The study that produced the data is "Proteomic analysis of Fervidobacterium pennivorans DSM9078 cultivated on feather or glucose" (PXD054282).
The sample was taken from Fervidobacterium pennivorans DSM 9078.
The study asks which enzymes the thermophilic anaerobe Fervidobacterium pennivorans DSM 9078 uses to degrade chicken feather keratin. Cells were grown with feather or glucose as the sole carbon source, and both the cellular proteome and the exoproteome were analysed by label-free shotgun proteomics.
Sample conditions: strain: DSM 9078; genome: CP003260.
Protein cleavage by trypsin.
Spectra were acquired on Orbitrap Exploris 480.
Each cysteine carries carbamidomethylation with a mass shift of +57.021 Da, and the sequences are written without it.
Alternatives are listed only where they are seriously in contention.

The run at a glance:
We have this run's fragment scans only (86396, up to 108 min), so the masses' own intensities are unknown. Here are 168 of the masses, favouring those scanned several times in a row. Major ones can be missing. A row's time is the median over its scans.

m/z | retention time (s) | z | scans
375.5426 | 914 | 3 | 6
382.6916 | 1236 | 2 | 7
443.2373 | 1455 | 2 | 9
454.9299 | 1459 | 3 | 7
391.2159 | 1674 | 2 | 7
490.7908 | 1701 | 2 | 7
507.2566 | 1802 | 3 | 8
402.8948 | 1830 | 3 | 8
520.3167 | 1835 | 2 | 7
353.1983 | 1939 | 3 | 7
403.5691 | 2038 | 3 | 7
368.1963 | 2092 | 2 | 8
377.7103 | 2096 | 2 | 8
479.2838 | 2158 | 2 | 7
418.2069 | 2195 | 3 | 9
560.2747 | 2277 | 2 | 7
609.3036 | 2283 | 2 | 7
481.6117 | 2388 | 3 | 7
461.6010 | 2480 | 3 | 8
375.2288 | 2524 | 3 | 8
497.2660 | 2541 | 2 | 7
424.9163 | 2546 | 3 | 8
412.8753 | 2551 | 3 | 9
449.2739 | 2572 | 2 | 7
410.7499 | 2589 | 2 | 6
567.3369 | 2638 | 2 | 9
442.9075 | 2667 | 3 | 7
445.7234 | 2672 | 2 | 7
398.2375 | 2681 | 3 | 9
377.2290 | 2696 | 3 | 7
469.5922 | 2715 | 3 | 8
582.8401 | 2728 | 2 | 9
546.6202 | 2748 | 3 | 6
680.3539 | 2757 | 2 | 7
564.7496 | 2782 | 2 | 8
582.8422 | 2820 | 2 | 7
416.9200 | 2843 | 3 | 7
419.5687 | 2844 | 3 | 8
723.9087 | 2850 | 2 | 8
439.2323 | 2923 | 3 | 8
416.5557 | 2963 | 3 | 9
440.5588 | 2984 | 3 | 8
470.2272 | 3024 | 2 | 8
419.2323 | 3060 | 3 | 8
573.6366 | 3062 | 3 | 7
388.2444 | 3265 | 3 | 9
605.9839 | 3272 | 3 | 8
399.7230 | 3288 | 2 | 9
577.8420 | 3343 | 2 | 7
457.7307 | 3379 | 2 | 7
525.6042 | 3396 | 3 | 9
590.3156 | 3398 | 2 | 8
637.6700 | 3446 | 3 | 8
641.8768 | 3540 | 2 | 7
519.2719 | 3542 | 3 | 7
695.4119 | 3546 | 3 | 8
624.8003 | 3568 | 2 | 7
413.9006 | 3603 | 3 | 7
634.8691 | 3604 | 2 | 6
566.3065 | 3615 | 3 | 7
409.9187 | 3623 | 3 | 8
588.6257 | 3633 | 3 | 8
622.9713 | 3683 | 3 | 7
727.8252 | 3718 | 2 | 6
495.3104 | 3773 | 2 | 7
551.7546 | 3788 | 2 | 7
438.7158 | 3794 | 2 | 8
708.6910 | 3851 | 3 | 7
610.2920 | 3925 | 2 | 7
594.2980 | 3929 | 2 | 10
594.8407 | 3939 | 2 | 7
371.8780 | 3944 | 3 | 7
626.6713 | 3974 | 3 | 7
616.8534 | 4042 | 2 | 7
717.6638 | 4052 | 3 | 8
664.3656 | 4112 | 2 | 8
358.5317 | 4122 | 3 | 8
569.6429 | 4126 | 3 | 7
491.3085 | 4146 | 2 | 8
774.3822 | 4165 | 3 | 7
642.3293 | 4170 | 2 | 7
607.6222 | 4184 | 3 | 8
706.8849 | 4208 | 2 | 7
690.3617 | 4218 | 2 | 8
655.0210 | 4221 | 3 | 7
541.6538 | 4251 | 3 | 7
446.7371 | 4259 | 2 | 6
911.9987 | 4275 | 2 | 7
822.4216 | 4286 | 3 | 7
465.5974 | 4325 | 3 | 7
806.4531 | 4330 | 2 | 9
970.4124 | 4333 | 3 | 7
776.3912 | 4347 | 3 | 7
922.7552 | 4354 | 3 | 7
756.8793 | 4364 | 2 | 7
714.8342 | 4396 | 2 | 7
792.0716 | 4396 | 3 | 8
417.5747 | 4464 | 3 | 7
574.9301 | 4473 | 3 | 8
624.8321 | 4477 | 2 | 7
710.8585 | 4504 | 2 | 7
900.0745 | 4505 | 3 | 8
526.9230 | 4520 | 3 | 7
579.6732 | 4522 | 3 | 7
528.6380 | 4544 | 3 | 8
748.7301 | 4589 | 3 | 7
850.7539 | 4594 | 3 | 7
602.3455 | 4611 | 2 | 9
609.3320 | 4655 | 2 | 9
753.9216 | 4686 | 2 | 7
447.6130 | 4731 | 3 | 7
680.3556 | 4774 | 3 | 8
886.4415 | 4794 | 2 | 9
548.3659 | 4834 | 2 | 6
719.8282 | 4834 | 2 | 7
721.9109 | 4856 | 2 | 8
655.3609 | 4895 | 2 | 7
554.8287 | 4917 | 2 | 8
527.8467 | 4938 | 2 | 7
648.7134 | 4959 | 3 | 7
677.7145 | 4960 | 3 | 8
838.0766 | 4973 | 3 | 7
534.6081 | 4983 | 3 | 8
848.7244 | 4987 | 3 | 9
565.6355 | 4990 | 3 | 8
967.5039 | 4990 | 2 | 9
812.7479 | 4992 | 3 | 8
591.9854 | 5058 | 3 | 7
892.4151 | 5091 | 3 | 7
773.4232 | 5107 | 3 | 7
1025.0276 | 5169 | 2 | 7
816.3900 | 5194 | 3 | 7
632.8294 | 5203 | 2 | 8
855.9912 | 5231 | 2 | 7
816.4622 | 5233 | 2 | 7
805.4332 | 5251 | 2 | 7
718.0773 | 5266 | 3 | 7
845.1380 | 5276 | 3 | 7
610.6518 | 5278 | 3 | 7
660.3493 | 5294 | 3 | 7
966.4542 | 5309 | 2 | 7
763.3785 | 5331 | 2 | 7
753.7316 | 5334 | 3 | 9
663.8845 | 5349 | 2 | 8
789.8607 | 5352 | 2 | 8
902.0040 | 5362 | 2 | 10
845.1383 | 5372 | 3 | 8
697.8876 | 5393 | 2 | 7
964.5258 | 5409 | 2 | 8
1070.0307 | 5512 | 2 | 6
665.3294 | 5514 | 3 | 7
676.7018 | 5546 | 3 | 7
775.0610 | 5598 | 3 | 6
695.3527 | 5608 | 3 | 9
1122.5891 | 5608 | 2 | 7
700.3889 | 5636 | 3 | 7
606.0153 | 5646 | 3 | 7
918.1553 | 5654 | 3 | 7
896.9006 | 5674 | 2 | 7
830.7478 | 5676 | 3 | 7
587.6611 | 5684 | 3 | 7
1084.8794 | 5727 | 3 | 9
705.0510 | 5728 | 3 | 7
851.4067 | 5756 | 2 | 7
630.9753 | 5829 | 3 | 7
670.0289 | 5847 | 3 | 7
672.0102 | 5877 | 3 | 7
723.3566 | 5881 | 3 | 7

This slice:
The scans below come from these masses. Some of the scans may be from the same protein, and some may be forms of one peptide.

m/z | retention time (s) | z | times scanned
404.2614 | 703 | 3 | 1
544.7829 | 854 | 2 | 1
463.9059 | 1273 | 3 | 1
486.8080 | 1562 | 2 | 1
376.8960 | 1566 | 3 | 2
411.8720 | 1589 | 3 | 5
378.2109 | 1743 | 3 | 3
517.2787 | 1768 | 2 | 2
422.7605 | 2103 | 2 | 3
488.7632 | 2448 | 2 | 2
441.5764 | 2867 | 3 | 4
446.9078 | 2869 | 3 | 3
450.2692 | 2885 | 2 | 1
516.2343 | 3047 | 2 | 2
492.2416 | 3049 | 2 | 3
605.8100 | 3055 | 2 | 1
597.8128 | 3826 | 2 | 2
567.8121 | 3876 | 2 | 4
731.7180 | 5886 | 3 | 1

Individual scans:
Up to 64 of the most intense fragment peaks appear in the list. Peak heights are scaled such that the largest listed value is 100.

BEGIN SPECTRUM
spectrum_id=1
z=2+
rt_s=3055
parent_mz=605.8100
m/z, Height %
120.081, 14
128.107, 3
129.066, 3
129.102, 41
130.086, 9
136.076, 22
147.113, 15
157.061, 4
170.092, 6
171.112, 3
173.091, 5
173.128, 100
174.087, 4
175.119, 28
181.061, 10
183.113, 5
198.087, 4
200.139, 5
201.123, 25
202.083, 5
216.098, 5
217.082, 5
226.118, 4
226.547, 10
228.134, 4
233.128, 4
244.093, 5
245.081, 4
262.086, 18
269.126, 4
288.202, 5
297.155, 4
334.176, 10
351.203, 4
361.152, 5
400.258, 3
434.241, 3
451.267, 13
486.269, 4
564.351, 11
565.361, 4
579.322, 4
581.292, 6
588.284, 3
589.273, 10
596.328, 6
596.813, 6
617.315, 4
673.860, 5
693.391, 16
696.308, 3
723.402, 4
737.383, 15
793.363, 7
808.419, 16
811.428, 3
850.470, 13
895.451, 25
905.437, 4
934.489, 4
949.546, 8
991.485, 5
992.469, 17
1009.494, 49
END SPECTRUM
Ion assignments:
* 120.08 = imm F
* 129.10 = y1-H2O
* 130.09 = y1-NH3
* 147.11 = y1
* 198.09 = b2-CH4SO
* 262.09 = b2
* 297.16 = b3-CH4SO
* 334.18 = y3-NH3
* 351.20 = y3
* 361.15 = b3
* 581.29 = y5
* 737.38 = y7
* 850.47 = y8
Potential peptides: {"NM[Oxidation]VIGVTEGFK": "99%"}
Protein: Large ribosomal subunit protein uL6 (rplF, H9UD82)

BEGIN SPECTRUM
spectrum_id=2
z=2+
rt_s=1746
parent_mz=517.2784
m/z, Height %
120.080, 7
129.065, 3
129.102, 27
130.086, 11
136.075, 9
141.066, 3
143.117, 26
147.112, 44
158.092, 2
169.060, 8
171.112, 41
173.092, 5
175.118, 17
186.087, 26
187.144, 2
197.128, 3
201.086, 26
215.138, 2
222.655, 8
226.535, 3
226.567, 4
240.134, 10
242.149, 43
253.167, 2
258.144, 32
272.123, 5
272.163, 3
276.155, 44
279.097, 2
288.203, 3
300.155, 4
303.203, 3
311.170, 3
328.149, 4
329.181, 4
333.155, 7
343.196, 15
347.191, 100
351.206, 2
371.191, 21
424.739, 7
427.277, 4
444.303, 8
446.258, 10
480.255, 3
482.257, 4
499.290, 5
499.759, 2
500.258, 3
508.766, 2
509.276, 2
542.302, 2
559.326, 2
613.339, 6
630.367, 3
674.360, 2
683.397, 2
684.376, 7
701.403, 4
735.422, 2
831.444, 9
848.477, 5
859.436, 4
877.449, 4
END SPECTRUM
Ion assignments:
* 120.08 = imm F
* 158.09 = a2
* 169.06 = b2-NH3
* 175.12 = y1
* 186.09 = b2
* 333.16 = b3
* 351.21 = y6++
* 424.74 = y7++
* 427.28 = y3-NH3
* 444.30 = y3
* 480.26 = y8-NH3++
* 508.77 = precursor-NH3++
* 542.30 = y4-NH3
* 559.33 = y4
* 613.34 = y5-NH3
* 630.37 = y5
* 683.40 = y6-H2O
* 684.38 = y6-NH3
* 701.40 = y6
* 831.44 = y7-NH3
* 848.48 = y7
* 859.44 = b8
Potential peptides: {"GQFAADIRR": "98%"}
Protein: Large ribosomal subunit protein uL6 (rplF, H9UD82)

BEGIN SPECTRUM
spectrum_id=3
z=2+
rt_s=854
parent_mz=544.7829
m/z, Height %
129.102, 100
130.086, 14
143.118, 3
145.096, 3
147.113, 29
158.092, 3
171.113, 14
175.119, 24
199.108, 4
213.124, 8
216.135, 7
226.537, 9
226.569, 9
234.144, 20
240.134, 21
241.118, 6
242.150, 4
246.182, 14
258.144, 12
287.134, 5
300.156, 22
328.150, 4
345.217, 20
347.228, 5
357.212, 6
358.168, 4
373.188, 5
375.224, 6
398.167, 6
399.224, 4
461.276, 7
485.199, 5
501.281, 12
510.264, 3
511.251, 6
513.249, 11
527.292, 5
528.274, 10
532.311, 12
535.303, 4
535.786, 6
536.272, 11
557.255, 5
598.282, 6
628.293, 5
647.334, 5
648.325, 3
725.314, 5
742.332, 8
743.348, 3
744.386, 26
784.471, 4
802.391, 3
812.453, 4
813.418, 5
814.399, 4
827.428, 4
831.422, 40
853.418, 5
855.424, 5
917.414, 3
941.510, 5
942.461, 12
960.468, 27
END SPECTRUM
Ion assignments:
* 129.10 = y1-H2O
* 130.09 = y1-NH3
* 147.11 = y1
* 216.14 = y2-H2O
* 234.14 = y2
* 240.13 = b2-H2O
* 241.12 = b2-NH3
* 258.14 = b2
* 328.15 = b3-NH3
* 347.23 = y3
* 398.17 = internal-PDAN
* 461.28 = y4
* 511.25 = internal-PDANL
* 532.31 = y5
* 535.79 = precursor-H2O++
* 536.27 = precursor-NH3++
* 557.26 = b5
* 598.28 = internal-PDANLS
* 628.29 = b6
* 647.33 = y6
* 725.31 = b7-NH3
* 742.33 = b7
* 744.39 = y7
* 813.42 = y8-H2O
* 814.40 = y8-NH3
* 827.43 = a8
* 831.42 = y8
* 855.42 = b8
* 942.46 = b9
* 960.47 = y9
Potential peptides: {"KESPDANLSK": "99%"}
Protein: Holliday junction branch migration complex subunit RuvA (ruvA, H9UC70)

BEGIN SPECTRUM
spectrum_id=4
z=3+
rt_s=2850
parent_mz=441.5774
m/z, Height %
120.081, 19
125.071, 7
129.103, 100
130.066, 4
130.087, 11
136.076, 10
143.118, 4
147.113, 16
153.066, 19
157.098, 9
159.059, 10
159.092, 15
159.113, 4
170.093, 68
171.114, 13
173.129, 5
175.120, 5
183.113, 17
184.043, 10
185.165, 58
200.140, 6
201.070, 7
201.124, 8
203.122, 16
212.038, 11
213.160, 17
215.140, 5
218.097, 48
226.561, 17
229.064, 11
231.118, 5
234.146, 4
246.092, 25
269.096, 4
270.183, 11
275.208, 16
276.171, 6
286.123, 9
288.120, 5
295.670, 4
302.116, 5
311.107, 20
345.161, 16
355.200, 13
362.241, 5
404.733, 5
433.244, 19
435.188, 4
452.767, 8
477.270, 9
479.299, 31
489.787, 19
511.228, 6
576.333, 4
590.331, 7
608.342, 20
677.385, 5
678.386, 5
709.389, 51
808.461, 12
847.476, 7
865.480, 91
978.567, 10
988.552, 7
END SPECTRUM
Ion assignments:
* 120.08 = imm F
* 129.10 = y1-H2O
* 130.09 = y1-NH3
* 143.12 = internal-IG-CO
* 147.11 = y1
* 157.10 = internal-GV
* 171.11 = internal-IG
* 173.13 = internal-VT-CO
* 183.11 = internal-VT-H2O
* 185.17 = internal-VI-CO
* 201.12 = internal-VT
* 203.12 = internal-MV-CO
* 213.16 = internal-VI
* 218.10 = a2
* 229.06 = b2-NH3
* 231.12 = internal-MV
* 246.09 = b2
* 270.18 = internal-VIG
* 275.21 = y2
* 276.17 = internal-FK
* 288.12 = internal-TEG
* 295.67 = y5-H2O++
* 345.16 = b3
* 355.20 = y6++
* 404.73 = y7++
* 433.24 = y8++
* 435.19 = internal-TEGF
* 479.30 = y4
* 489.79 = y9++
* 590.33 = y5-H2O
* 608.34 = y5
* 709.39 = y6
* 808.46 = y7
* 847.48 = y8-H2O
* 865.48 = y8
* 978.57 = y9
Potential peptides: {"NMVIGVTEGFKK": "99%"}
Protein: Large ribosomal subunit protein uL6 (rplF, H9UD82)
Likely also present: QVWDLTVDKSK, 3+, precursor 440.24. Ions: y2 234.15, y3 362.24, y4 477.27, y5 576.33, y6 677.39

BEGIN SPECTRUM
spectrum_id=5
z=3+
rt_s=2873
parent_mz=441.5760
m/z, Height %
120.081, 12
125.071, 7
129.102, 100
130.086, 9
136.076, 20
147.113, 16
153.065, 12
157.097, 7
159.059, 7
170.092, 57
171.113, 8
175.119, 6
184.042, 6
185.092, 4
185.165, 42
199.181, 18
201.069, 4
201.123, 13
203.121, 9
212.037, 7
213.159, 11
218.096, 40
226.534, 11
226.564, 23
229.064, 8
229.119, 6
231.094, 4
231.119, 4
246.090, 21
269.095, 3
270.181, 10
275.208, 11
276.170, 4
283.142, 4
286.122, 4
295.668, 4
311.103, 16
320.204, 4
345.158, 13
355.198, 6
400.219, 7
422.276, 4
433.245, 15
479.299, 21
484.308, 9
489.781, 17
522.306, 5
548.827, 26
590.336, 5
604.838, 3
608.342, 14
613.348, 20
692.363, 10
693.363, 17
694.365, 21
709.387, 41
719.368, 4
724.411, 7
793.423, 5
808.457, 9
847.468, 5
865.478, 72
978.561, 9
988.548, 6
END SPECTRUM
The same precursor as scan 4 and at about the same time. The peaks in common include scan 4's y5, y6, y6++, y7, y8, y8++, y9 and y9++.
Ion assignments:
* 120.08 = imm F
* 129.10 = y1-H2O
* 130.09 = y1-NH3
* 147.11 = y1
* 218.10 = a2
* 229.06 = b2-NH3
* 246.09 = b2
* 270.18 = internal-VIG
* 275.21 = y2
* 295.67 = y5-H2O++
* 345.16 = b3
* 355.20 = y6++
* 422.28 = y3
* 433.25 = y8++
* 479.30 = y4
* 489.78 = y9++
* 604.84 = y11++
* 608.34 = y5
* 692.36 = y6-NH3
* 709.39 = y6
* 808.46 = y7
* 847.47 = y8-H2O
* 865.48 = y8
* 978.56 = y9
Potential peptides: {"NMVIGVTEGFKK": "99%"}
Protein: Large ribosomal subunit protein uL6 (rplF, H9UD82)

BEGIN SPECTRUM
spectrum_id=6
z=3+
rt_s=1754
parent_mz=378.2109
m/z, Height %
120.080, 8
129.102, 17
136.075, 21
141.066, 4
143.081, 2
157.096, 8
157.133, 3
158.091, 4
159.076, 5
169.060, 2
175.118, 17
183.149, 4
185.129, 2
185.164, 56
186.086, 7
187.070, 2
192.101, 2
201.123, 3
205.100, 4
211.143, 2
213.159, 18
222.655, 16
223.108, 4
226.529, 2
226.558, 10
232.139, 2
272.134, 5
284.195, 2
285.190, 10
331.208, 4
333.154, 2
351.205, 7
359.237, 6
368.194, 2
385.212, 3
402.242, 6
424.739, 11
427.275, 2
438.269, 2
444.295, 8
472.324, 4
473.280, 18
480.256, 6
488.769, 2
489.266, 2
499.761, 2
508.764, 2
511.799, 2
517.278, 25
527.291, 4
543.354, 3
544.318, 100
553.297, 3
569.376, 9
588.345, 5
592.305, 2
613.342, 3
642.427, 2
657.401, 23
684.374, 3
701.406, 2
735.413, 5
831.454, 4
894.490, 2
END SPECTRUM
Relative to scan 2, the neutral mass is about 99.07 Da heavier. Shared peaks include scan 2's y1, y6, y6++ and y7++.
Ion assignments:
* 120.08 = imm F
* 129.10 = a2
* 157.10 = b2
* 158.09 = y1-NH3
* 175.12 = y1
* 222.66 = y3++
* 333.15 = internal-GQF
* 351.21 = y6++
* 424.74 = y7++
* 427.28 = y3-NH3
* 480.26 = y8-NH3++
* 488.77 = y8++
* 489.27 = y8++ 13C
* 508.76 = y9-NH3++
* 517.28 = y9++
* 613.34 = y5-NH3
* 684.37 = y6-NH3
* 701.41 = y6
Potential peptides: {"VGQFAADIRR": "99%"}
Protein: Large ribosomal subunit protein uL6 (rplF, H9UD82)

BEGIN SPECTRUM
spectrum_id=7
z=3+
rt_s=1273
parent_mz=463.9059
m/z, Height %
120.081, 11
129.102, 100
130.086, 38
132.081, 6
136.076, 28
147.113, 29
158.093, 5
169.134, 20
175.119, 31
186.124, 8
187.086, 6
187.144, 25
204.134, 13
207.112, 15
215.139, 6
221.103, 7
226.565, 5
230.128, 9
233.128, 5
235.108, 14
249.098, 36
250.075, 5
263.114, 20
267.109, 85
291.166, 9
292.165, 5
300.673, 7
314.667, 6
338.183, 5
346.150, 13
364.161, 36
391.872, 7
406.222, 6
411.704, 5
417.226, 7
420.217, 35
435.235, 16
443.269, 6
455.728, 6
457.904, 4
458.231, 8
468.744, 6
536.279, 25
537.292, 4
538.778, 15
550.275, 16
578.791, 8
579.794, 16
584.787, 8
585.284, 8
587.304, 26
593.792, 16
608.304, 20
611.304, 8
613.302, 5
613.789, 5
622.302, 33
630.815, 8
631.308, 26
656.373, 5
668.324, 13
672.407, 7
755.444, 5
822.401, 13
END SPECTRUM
Ion assignments:
* 129.10 = y1-H2O
* 130.09 = y1-NH3
* 136.08 = imm Y
* 147.11 = y1
* 186.12 = y2-H2O
* 204.13 = y2
* 291.17 = y3
* 314.67 = b4++
* 411.70 = b6-NH3++
* 420.22 = b6++
* 457.90 = precursor-H2O+++
* 458.23 = precursor-NH3+++
* 468.74 = b7++
* 550.28 = b8++
* 584.79 = b9-H2O++
* 585.28 = b9-NH3++
* 593.79 = b9++
* 608.30 = y10-H2O++
* 611.30 = b4-NH3
* 613.30 = b10-H2O++
* 613.79 = b10-NH3++
* 622.30 = b10++
* 822.40 = b6-NH3
Potential peptides: {"RWREPNPYSGK": "99%"}
Protein: Large ribosomal subunit protein uL6 (rplF, H9UD82)

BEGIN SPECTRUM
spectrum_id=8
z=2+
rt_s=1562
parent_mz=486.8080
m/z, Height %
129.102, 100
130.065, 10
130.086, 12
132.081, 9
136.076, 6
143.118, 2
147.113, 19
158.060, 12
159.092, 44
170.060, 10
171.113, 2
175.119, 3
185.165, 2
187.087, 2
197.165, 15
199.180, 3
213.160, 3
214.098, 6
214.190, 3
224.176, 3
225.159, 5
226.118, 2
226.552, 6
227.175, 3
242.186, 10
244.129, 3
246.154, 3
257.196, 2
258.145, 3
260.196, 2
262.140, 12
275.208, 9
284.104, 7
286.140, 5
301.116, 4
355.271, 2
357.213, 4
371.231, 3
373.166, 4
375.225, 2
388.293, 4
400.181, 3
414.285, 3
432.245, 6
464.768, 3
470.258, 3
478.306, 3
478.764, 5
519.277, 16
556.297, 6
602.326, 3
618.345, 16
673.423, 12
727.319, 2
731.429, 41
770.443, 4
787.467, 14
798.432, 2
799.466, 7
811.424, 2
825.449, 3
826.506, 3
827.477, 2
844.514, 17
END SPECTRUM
Ion assignments:
* 129.10 = y1-H2O
* 130.09 = y1-NH3
* 147.11 = y1
* 214.19 = a2
* 224.18 = b2-H2O
* 225.16 = b2-NH3
* 242.19 = b2
* 244.13 = y2-H2O
* 258.15 = internal-SGI
* 262.14 = y2
* 286.14 = internal-GID
* 355.27 = b3
* 357.21 = y3-H2O
* 375.23 = y3
* 432.25 = y4
* 519.28 = y5
* 618.35 = y6
* 731.43 = y7
* 826.51 = b8
* 844.51 = y8
Potential peptides: {"KIIVSGIDK": "99%"}
Protein: Large ribosomal subunit protein uL6 (rplF, H9UD82)

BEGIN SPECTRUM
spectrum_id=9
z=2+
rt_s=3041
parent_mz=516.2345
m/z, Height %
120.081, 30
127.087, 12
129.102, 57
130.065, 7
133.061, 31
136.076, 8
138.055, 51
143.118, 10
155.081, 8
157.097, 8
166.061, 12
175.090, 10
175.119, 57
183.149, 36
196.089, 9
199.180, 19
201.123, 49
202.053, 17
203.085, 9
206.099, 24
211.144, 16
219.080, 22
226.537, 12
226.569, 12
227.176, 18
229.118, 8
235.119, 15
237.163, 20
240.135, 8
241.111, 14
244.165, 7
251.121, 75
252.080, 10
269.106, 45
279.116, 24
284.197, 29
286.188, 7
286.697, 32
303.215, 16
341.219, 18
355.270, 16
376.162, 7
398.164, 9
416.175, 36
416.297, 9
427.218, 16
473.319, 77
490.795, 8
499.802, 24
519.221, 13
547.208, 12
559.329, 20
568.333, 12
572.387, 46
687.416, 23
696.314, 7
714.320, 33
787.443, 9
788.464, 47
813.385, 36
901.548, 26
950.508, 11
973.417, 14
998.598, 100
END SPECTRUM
Ion assignments:
* 136.08 = imm Y
* 155.08 = b2-CH4SO
* 175.12 = y1
* 219.08 = b2
* 376.16 = y2-NH3
* 696.31 = y5-H2O
* 714.32 = y5
* 813.39 = y6
Potential peptides: {"AM[Oxidation]VGTYW[Dioxidation]R": "40%"}
Protein: Large ribosomal subunit protein uL6 (rplF, H9UD82), if the peptide is right

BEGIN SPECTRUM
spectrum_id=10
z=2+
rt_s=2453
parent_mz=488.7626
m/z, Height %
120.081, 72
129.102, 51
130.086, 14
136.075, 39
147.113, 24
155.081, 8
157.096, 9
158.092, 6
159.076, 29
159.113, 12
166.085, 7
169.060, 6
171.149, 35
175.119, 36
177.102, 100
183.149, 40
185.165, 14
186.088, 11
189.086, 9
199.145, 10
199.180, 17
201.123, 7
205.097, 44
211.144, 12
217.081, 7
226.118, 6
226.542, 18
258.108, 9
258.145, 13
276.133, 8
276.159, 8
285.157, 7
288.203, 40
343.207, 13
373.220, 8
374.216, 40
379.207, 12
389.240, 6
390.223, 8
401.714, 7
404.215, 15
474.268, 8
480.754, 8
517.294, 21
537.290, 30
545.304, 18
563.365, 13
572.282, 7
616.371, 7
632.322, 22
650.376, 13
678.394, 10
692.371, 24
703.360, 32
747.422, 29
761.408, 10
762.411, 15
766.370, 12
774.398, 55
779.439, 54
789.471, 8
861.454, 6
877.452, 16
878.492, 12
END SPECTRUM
Relative to scan 6, this peptide measures about 156.10 Da lighter. Recurring here: that scan's b2 and y1. Shifted by that mass: scan 6's y6 to 545.30 (y5 here).
Ion assignments:
* 120.08 = imm F
* 129.10 = a2
* 157.10 = b2
* 158.09 = y1-NH3
* 175.12 = y1
* 258.11 = internal-AAD
* 285.16 = b3
* 288.20 = y2
* 401.71 = y7-H2O++
* 474.27 = y4
* 545.30 = y5
* 692.37 = y6
* 877.45 = y8
Potential peptides: {"VGQFAADIR": "99%"}
Protein: Large ribosomal subunit protein uL6 (rplF, H9UD82)

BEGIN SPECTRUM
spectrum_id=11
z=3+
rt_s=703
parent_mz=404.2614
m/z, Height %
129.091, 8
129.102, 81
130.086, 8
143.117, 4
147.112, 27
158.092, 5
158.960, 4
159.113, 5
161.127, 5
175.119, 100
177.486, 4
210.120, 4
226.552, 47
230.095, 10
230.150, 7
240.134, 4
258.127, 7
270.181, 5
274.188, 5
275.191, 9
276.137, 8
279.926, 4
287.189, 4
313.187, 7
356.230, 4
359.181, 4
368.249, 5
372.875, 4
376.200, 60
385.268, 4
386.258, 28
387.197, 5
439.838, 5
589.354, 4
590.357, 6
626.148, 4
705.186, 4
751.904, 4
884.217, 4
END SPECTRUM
Ion assignments: -
Potential peptides: no confident match

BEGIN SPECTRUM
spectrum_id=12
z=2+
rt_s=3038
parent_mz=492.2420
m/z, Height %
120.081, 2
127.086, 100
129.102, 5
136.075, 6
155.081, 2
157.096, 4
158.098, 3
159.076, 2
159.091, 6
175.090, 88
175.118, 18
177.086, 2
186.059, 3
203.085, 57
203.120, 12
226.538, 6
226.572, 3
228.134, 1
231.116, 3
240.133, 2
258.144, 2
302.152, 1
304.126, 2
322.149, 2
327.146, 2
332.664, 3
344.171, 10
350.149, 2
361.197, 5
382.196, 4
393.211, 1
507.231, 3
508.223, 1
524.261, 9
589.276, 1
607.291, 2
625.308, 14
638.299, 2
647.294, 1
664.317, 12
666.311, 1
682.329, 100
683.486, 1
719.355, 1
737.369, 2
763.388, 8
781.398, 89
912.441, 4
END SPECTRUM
Ion assignments:
* 129.10 = internal-VG-CO
* 136.08 = imm Y
* 157.10 = internal-VG
* 159.08 = internal-GT
* 159.09 = imm W
* 175.09 = a2
* 175.12 = y1
* 203.09 = b2
* 203.12 = internal-MV-CO
* 231.12 = internal-MV
* 240.13 = internal-VGT-H2O
* 258.14 = internal-VGT
* 302.15 = b3
* 332.66 = y5-H2O++
* 344.17 = y2-NH3
* 350.15 = internal-YW
* 361.20 = y2
* 382.20 = y6-H2O++
* 507.23 = y3-NH3
* 524.26 = y3
* 607.29 = y4-H2O
* 625.31 = y4
* 664.32 = y5-H2O
* 682.33 = y5
* 763.39 = y6-H2O
* 781.40 = y6
* 912.44 = y7
Potential peptides: {"AMVGTYWR": "99%"}
Protein: Large ribosomal subunit protein uL6 (rplF, H9UD82)

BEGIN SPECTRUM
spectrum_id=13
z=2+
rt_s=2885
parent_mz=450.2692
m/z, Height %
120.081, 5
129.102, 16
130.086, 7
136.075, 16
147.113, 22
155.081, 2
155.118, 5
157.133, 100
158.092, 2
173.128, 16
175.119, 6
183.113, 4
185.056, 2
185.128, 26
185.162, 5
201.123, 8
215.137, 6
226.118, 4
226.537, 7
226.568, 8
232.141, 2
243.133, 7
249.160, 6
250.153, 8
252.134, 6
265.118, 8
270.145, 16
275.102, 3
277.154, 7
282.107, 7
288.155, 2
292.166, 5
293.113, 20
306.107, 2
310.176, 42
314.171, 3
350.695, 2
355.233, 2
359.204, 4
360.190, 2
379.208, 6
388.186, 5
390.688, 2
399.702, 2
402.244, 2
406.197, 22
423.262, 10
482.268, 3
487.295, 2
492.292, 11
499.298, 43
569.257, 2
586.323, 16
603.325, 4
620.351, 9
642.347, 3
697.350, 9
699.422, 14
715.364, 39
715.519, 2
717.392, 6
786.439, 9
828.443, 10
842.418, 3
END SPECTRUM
Ion assignments:
* 158.09 = y1-NH3
* 173.13 = a2
* 175.12 = y1
* 183.11 = b2-H2O
* 201.12 = b2
* 232.14 = y2
* 250.15 = y5++
* 270.15 = b3-H2O
* 288.16 = b3
* 402.24 = y4
* 482.27 = y5-NH3
* 499.30 = y5
* 786.44 = y8
Potential peptides: {"LSSIPGIGR": "99%"}
Protein: Holliday junction branch migration complex subunit RuvA (ruvA, H9UC70)
Likely also present: ALEYLYK, 2+, precursor 450.25. Ions: y1 147.11, b2 185.13, y2 310.18, b3 314.17, y3 423.26, y4 586.32, y5 715.36, y6 828.44

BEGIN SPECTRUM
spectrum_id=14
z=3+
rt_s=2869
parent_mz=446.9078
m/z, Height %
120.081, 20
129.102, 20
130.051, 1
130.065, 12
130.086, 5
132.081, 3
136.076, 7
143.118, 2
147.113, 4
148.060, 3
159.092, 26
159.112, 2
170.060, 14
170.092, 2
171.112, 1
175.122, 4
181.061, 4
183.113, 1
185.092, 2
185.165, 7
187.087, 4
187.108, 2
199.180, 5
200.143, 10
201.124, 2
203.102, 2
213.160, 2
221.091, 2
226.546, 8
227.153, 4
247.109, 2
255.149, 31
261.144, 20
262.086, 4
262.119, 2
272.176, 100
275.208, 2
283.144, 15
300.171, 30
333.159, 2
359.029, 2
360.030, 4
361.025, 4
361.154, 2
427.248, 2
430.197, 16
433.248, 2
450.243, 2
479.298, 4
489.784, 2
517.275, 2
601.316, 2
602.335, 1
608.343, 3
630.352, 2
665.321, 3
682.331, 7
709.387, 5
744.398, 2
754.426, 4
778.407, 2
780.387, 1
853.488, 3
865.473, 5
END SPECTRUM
Relative to scan 4, the neutral mass is about 15.99 Da heavier. The peaks in common include that scan's y1, y2, y4, y5, y6, y8, y8++ and y9++. Moved by the same mass: that scan's b2 to 262.09, b3 to 361.15.
Ion assignments:
* 120.08 = imm F
* 129.10 = y1-H2O
* 130.09 = y1-NH3
* 147.11 = y1
* 262.09 = b2
* 275.21 = y2
* 333.16 = a3
* 361.15 = b3
* 433.25 = y8++
* 479.30 = y4
* 489.78 = y9++
* 608.34 = y5
* 709.39 = y6
* 865.47 = y8
Potential peptides: {"NM[Oxidation]VIGVTEGFKK": "90%"}
Protein: Large ribosomal subunit protein uL6 (rplF, H9UD82)

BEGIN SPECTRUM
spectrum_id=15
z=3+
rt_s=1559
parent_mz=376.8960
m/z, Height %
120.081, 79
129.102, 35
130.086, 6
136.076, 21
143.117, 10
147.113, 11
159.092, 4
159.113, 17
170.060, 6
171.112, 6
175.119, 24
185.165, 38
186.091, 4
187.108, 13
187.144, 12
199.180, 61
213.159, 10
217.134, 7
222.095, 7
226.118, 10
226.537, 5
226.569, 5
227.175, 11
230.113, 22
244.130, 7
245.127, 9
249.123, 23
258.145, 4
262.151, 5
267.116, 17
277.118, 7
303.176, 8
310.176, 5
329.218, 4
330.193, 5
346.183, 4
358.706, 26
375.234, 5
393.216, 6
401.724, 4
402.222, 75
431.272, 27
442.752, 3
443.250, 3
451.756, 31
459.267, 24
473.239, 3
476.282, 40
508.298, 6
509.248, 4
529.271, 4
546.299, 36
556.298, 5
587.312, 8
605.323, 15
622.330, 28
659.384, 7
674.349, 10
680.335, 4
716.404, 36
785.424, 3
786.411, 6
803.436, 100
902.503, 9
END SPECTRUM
Ion assignments:
* 143.12 = internal-GI-CO
* 159.11 = internal-VS-CO
* 171.11 = internal-GI
* 175.12 = y1
* 185.17 = internal-IV-CO
* 187.11 = internal-VS
* 199.18 = a2
* 213.16 = internal-IV
* 227.18 = b2
* 244.13 = internal-DK
* 258.15 = internal-SGI
* 303.18 = y2
* 330.19 = y5++
* 358.71 = y6++
* 393.22 = y7-H2O++
* 402.22 = y7++
* 431.27 = y3
* 442.75 = y8-H2O++
* 443.25 = y8-H2O++ 13C
* 451.76 = y8++
* 508.30 = y9++
* 529.27 = y4-NH3
* 546.30 = y4
* 659.38 = y5
* 716.40 = y6
* 785.42 = y7-H2O
* 786.41 = y7-NH3
* 803.44 = y7
* 902.50 = y8
Potential peptides: {"IIVSGIDKQR": "99%"}
Protein: Large ribosomal subunit protein uL6 (rplF, H9UD82)

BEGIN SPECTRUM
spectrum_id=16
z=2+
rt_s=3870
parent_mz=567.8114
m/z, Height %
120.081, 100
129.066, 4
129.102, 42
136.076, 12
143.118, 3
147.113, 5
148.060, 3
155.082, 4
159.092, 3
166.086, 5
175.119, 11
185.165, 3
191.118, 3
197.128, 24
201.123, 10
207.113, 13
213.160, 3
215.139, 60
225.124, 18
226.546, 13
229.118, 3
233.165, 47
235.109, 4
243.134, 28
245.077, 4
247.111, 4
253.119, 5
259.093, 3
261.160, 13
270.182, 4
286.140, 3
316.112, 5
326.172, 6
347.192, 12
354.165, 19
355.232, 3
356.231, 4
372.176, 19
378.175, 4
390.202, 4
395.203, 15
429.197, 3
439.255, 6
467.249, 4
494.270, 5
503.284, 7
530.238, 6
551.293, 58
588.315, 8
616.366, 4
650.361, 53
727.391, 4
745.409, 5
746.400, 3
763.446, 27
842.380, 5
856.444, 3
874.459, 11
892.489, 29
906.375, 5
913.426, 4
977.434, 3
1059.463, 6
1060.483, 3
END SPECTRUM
Ion assignments:
* 136.08 = imm Y
* 175.12 = y1
* 185.17 = internal-IV-CO
* 213.16 = internal-IV
* 215.14 = a2
* 225.12 = b2-H2O
* 243.13 = b2
* 270.18 = internal-IVG
* 354.17 = b3-H2O
* 372.18 = b3
* 378.18 = y3-NH3
* 395.20 = y3
* 467.25 = b4-H2O
* 494.27 = y4
* 551.29 = y5
* 650.36 = y6
* 763.45 = y7
* 892.49 = y8
Potential peptides: {"ELEIVGVGYR": "99%"}
Protein: Large ribosomal subunit protein uL6 (rplF, H9UD82)

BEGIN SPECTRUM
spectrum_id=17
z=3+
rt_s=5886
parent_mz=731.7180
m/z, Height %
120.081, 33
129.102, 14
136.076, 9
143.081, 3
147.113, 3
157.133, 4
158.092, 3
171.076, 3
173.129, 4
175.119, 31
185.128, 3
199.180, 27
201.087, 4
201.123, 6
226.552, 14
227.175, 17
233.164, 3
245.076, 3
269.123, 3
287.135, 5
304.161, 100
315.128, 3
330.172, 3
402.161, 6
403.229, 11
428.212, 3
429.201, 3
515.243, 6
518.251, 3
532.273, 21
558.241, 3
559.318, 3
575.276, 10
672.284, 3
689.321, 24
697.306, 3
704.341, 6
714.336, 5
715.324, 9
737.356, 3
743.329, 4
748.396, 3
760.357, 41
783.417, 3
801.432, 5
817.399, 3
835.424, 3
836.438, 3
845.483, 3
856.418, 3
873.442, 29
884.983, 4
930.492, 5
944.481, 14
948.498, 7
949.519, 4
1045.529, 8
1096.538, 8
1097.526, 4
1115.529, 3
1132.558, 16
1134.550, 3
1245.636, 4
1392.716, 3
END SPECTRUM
Ion assignments:
* 120.08 = imm F
* 157.13 = internal-AI-CO
* 158.09 = y1-NH3
* 173.13 = internal-LS-CO
* 175.12 = y1
* 185.13 = internal-AI
* 199.18 = a2
* 201.12 = internal-LS
* 227.18 = b2
* 287.14 = y2-NH3
* 304.16 = y2
* 403.23 = y3
* 428.21 = y8-H2O++
* 518.25 = y4
* 559.32 = b6
* 575.28 = y5
* 672.28 = y6-NH3
* 689.32 = y6
* 743.33 = y7-NH3
* 760.36 = y7
* 783.42 = b8-H2O
* 801.43 = b8
* 856.42 = y8-NH3
* 873.44 = y8
* 930.49 = b9-H2O
* 944.48 = y9
* 948.50 = b9
* 1045.53 = y10
* 1115.53 = y11-NH3
* 1132.56 = y11
* 1245.64 = y12
* 1392.72 = y13
Potential peptides: {"ILSSASIEFLSTAIANGDVER": "99%"}
Protein: Holliday junction branch migration complex subunit RuvA (ruvA, H9UC70)

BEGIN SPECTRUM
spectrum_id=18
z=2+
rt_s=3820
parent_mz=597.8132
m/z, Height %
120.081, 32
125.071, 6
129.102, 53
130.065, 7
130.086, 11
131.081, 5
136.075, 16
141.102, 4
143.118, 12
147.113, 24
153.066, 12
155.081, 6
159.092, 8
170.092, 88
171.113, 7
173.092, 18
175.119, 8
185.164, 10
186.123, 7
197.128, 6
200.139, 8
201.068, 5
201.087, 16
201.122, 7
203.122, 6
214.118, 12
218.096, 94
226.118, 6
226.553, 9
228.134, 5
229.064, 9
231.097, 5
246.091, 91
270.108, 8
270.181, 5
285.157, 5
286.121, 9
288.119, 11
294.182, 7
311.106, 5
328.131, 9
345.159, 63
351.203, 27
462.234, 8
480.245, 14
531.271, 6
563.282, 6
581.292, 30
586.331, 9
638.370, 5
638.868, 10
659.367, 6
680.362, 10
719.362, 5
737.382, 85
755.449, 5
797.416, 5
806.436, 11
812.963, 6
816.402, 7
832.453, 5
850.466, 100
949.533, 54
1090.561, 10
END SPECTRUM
Compared with scan 1, this peptide measures about 15.99 Da lighter. Shared peaks include that scan's y1, y3, y5, y7 and y8. Moved by the same mass: scan 1's b2 to 246.09, b3 to 345.16.
Ion assignments:
* 120.08 = imm F
* 129.10 = y1-H2O
* 130.09 = y1-NH3
* 143.12 = internal-IG-CO
* 147.11 = y1
* 171.11 = internal-IG
* 201.12 = internal-VT
* 218.10 = a2
* 229.06 = b2-NH3
* 231.10 = internal-TE
* 246.09 = b2
* 270.11 = internal-TEG-H2O
* 270.18 = internal-VIG
* 288.12 = internal-TEG
* 294.18 = y2
* 328.13 = b3-NH3
* 345.16 = b3
* 351.20 = y3
* 462.23 = y4-H2O
* 480.25 = y4
* 563.28 = y5-H2O
* 581.29 = y5
* 680.36 = y6
* 737.38 = y7
* 832.45 = y8-H2O
* 850.47 = y8
* 949.53 = y9
Potential peptides: {"NMVIGVTEGFK": "99%"}
Protein: Large ribosomal subunit protein uL6 (rplF, H9UD82)

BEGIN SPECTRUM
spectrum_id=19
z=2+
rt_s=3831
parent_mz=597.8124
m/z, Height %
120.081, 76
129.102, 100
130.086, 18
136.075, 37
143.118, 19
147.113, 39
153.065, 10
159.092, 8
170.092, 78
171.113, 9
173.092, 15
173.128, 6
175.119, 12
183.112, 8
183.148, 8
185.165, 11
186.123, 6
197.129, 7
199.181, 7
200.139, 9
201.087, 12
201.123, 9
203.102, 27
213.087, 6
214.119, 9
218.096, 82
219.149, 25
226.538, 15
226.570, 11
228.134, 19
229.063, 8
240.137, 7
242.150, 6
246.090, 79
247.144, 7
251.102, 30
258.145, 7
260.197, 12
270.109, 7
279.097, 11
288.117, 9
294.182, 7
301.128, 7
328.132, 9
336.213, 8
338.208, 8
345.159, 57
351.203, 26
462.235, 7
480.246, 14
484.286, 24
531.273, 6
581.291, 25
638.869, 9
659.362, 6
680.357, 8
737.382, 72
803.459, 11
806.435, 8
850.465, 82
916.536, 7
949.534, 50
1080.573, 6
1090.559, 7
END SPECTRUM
Same precursor as scan 18 and at about the same time. The peaks in common include that scan's y2, y3, y4, y5, y6, y7, y8 and y9.
Ion assignments:
* 120.08 = imm F
* 129.10 = y1-H2O
* 130.09 = y1-NH3
* 143.12 = internal-IG-CO
* 147.11 = y1
* 171.11 = internal-IG
* 173.13 = internal-VT-CO
* 183.11 = internal-VT-H2O
* 201.12 = internal-VT
* 218.10 = a2
* 229.06 = b2-NH3
* 246.09 = b2
* 258.15 = internal-GVT
* 270.11 = internal-TEG-H2O
* 288.12 = internal-TEG
* 294.18 = y2
* 328.13 = b3-NH3
* 345.16 = b3
* 351.20 = y3
* 462.24 = y4-H2O
* 480.25 = y4
* 581.29 = y5
* 680.36 = y6
* 737.38 = y7
* 850.47 = y8
* 949.53 = y9
* 1080.57 = y10
Potential peptides: {"NMVIGVTEGFK": "99%"}
Protein: Large ribosomal subunit protein uL6 (rplF, H9UD82)

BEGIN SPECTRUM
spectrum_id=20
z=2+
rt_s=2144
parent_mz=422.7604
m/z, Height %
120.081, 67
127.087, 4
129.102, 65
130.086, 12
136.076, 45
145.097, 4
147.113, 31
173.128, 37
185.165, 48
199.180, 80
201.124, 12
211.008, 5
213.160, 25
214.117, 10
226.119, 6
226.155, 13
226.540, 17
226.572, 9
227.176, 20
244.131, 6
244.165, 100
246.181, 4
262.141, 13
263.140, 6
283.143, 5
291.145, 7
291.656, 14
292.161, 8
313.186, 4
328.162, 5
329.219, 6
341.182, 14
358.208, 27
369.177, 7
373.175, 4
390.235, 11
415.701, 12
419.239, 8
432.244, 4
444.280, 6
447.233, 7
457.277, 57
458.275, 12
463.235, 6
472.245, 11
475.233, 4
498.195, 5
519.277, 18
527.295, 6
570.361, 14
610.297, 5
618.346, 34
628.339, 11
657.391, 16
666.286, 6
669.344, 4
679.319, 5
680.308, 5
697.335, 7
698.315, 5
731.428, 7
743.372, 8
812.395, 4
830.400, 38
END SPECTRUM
Against scan 8, the neutral mass is about 128.10 Da lighter. The peaks in common include scan 8's y1, y2, y4, y5, y6 and y7. Shifted by that mass: scan 8's b3 to 227.18 (b2 here).
Ion assignments:
* 129.10 = y1-H2O
* 130.09 = y1-NH3
* 147.11 = y1
* 199.18 = a2
* 227.18 = b2
* 244.13 = y2-H2O
* 262.14 = y2
* 373.18 = internal-SGID
* 432.24 = y4
* 519.28 = y5
* 618.35 = y6
* 731.43 = y7
Potential peptides: {"IIVSGIDK": "99%"}
Protein: Large ribosomal subunit protein uL6 (rplF, H9UD82)
Likely also present: VLILSDTHGSVK, 3+, precursor 423.58. Ions: b2 213.16, y2 246.18, y4 390.24, y5 527.30, y6 628.34, y7 743.37, y8 830.40

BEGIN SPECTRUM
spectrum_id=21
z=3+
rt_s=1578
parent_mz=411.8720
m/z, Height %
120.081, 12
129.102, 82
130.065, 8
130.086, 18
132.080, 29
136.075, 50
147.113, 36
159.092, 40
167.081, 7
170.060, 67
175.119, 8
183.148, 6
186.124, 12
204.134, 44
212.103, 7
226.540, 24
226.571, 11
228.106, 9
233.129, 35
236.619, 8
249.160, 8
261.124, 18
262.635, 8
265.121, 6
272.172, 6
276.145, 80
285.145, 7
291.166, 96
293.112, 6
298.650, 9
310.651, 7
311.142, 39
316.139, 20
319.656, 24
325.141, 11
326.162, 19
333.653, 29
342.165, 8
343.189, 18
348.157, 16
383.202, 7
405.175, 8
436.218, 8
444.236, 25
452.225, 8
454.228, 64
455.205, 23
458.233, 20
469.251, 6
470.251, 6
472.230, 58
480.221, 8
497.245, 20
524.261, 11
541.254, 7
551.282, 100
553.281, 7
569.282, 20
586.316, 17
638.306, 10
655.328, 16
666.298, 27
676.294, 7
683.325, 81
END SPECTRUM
Relative to scan 7, the neutral mass is about 156.10 Da lighter. Recurring here: that scan's y1, y2 and y3. Moved by the same mass, divided by the ion's charge: scan 7's b4++ to 236.62 (b3++ here), b6++ to 342.17 (b5++ here).
Ion assignments:
* 129.10 = y1-H2O
* 130.09 = y1-NH3
* 136.08 = imm Y
* 147.11 = y1
* 159.09 = imm W
* 186.12 = y2-H2O
* 204.13 = y2
* 212.10 = internal-PN
* 228.11 = b3-NH3++
* 233.13 = internal-PY-CO
* 236.62 = b3++
* 261.12 = internal-PY
* 276.15 = y5++
* 285.15 = b4++
* 291.17 = y3
* 326.16 = b2-NH3
* 333.65 = b5-NH3++
* 342.17 = b5++
* 343.19 = b2
* 348.16 = internal-PYS
* 383.20 = internal-REP
* 405.18 = internal-PYSG
* 436.22 = y4-H2O
* 444.24 = a3
* 454.23 = y4
* 455.21 = b3-NH3
* 472.23 = b3
* 497.25 = internal-REPN
* 524.26 = y9++
* 551.28 = y5
* 569.28 = b4
* 655.33 = a5
* 666.30 = b5-NH3
* 683.33 = b5
Potential peptides: {"WREPNPYSGK": "99%"}
Protein: Large ribosomal subunit protein uL6 (rplF, H9UD82)

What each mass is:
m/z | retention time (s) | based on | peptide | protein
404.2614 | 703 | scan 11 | unlabelled | -
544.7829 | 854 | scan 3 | KESPDANLSK | ruvA
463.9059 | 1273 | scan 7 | RWREPNPYSGK | rplF
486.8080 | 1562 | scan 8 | KIIVSGIDK | rplF
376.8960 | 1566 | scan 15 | IIVSGIDKQR | rplF
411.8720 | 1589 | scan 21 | WREPNPYSGK | rplF
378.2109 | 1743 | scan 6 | VGQFAADIRR | rplF
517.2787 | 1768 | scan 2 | GQFAADIRR | rplF
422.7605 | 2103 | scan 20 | IIVSGIDK | rplF
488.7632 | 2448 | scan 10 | VGQFAADIR | rplF
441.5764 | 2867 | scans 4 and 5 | NMVIGVTEGFKK | rplF
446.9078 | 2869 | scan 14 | NM[Oxidation]VIGVTEGFKK | rplF
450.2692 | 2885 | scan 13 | LSSIPGIGR | ruvA
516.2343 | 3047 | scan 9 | AM[Oxidation]VGTYW[Dioxidation]R (only a guess) | rplF, if the peptide is right
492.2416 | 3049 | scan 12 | AMVGTYWR | rplF
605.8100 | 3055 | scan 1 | NM[Oxidation]VIGVTEGFK | rplF
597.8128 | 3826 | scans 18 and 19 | NMVIGVTEGFK | rplF
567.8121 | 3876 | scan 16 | ELEIVGVGYR | rplF
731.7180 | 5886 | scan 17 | ILSSASIEFLSTAIANGDVER | ruvA

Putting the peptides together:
- Scans 1, 2, 4, 5, 6, 7, 8, 10, 12, 14, 15, 16, 18, 19, 20 and 21: 12 peptides of Large ribosomal subunit protein uL6 (rplF, H9UD82). These scans cover residues 70-77, 81-102 and 137-167 of its 184 residues. Scan 9 may belong here too.
- Scans 3, 13 and 17: 3 peptides of Holliday junction branch migration complex subunit RuvA (ruvA, H9UC70). These scans cover residues 88-117 and 166-175 of its 187 residues.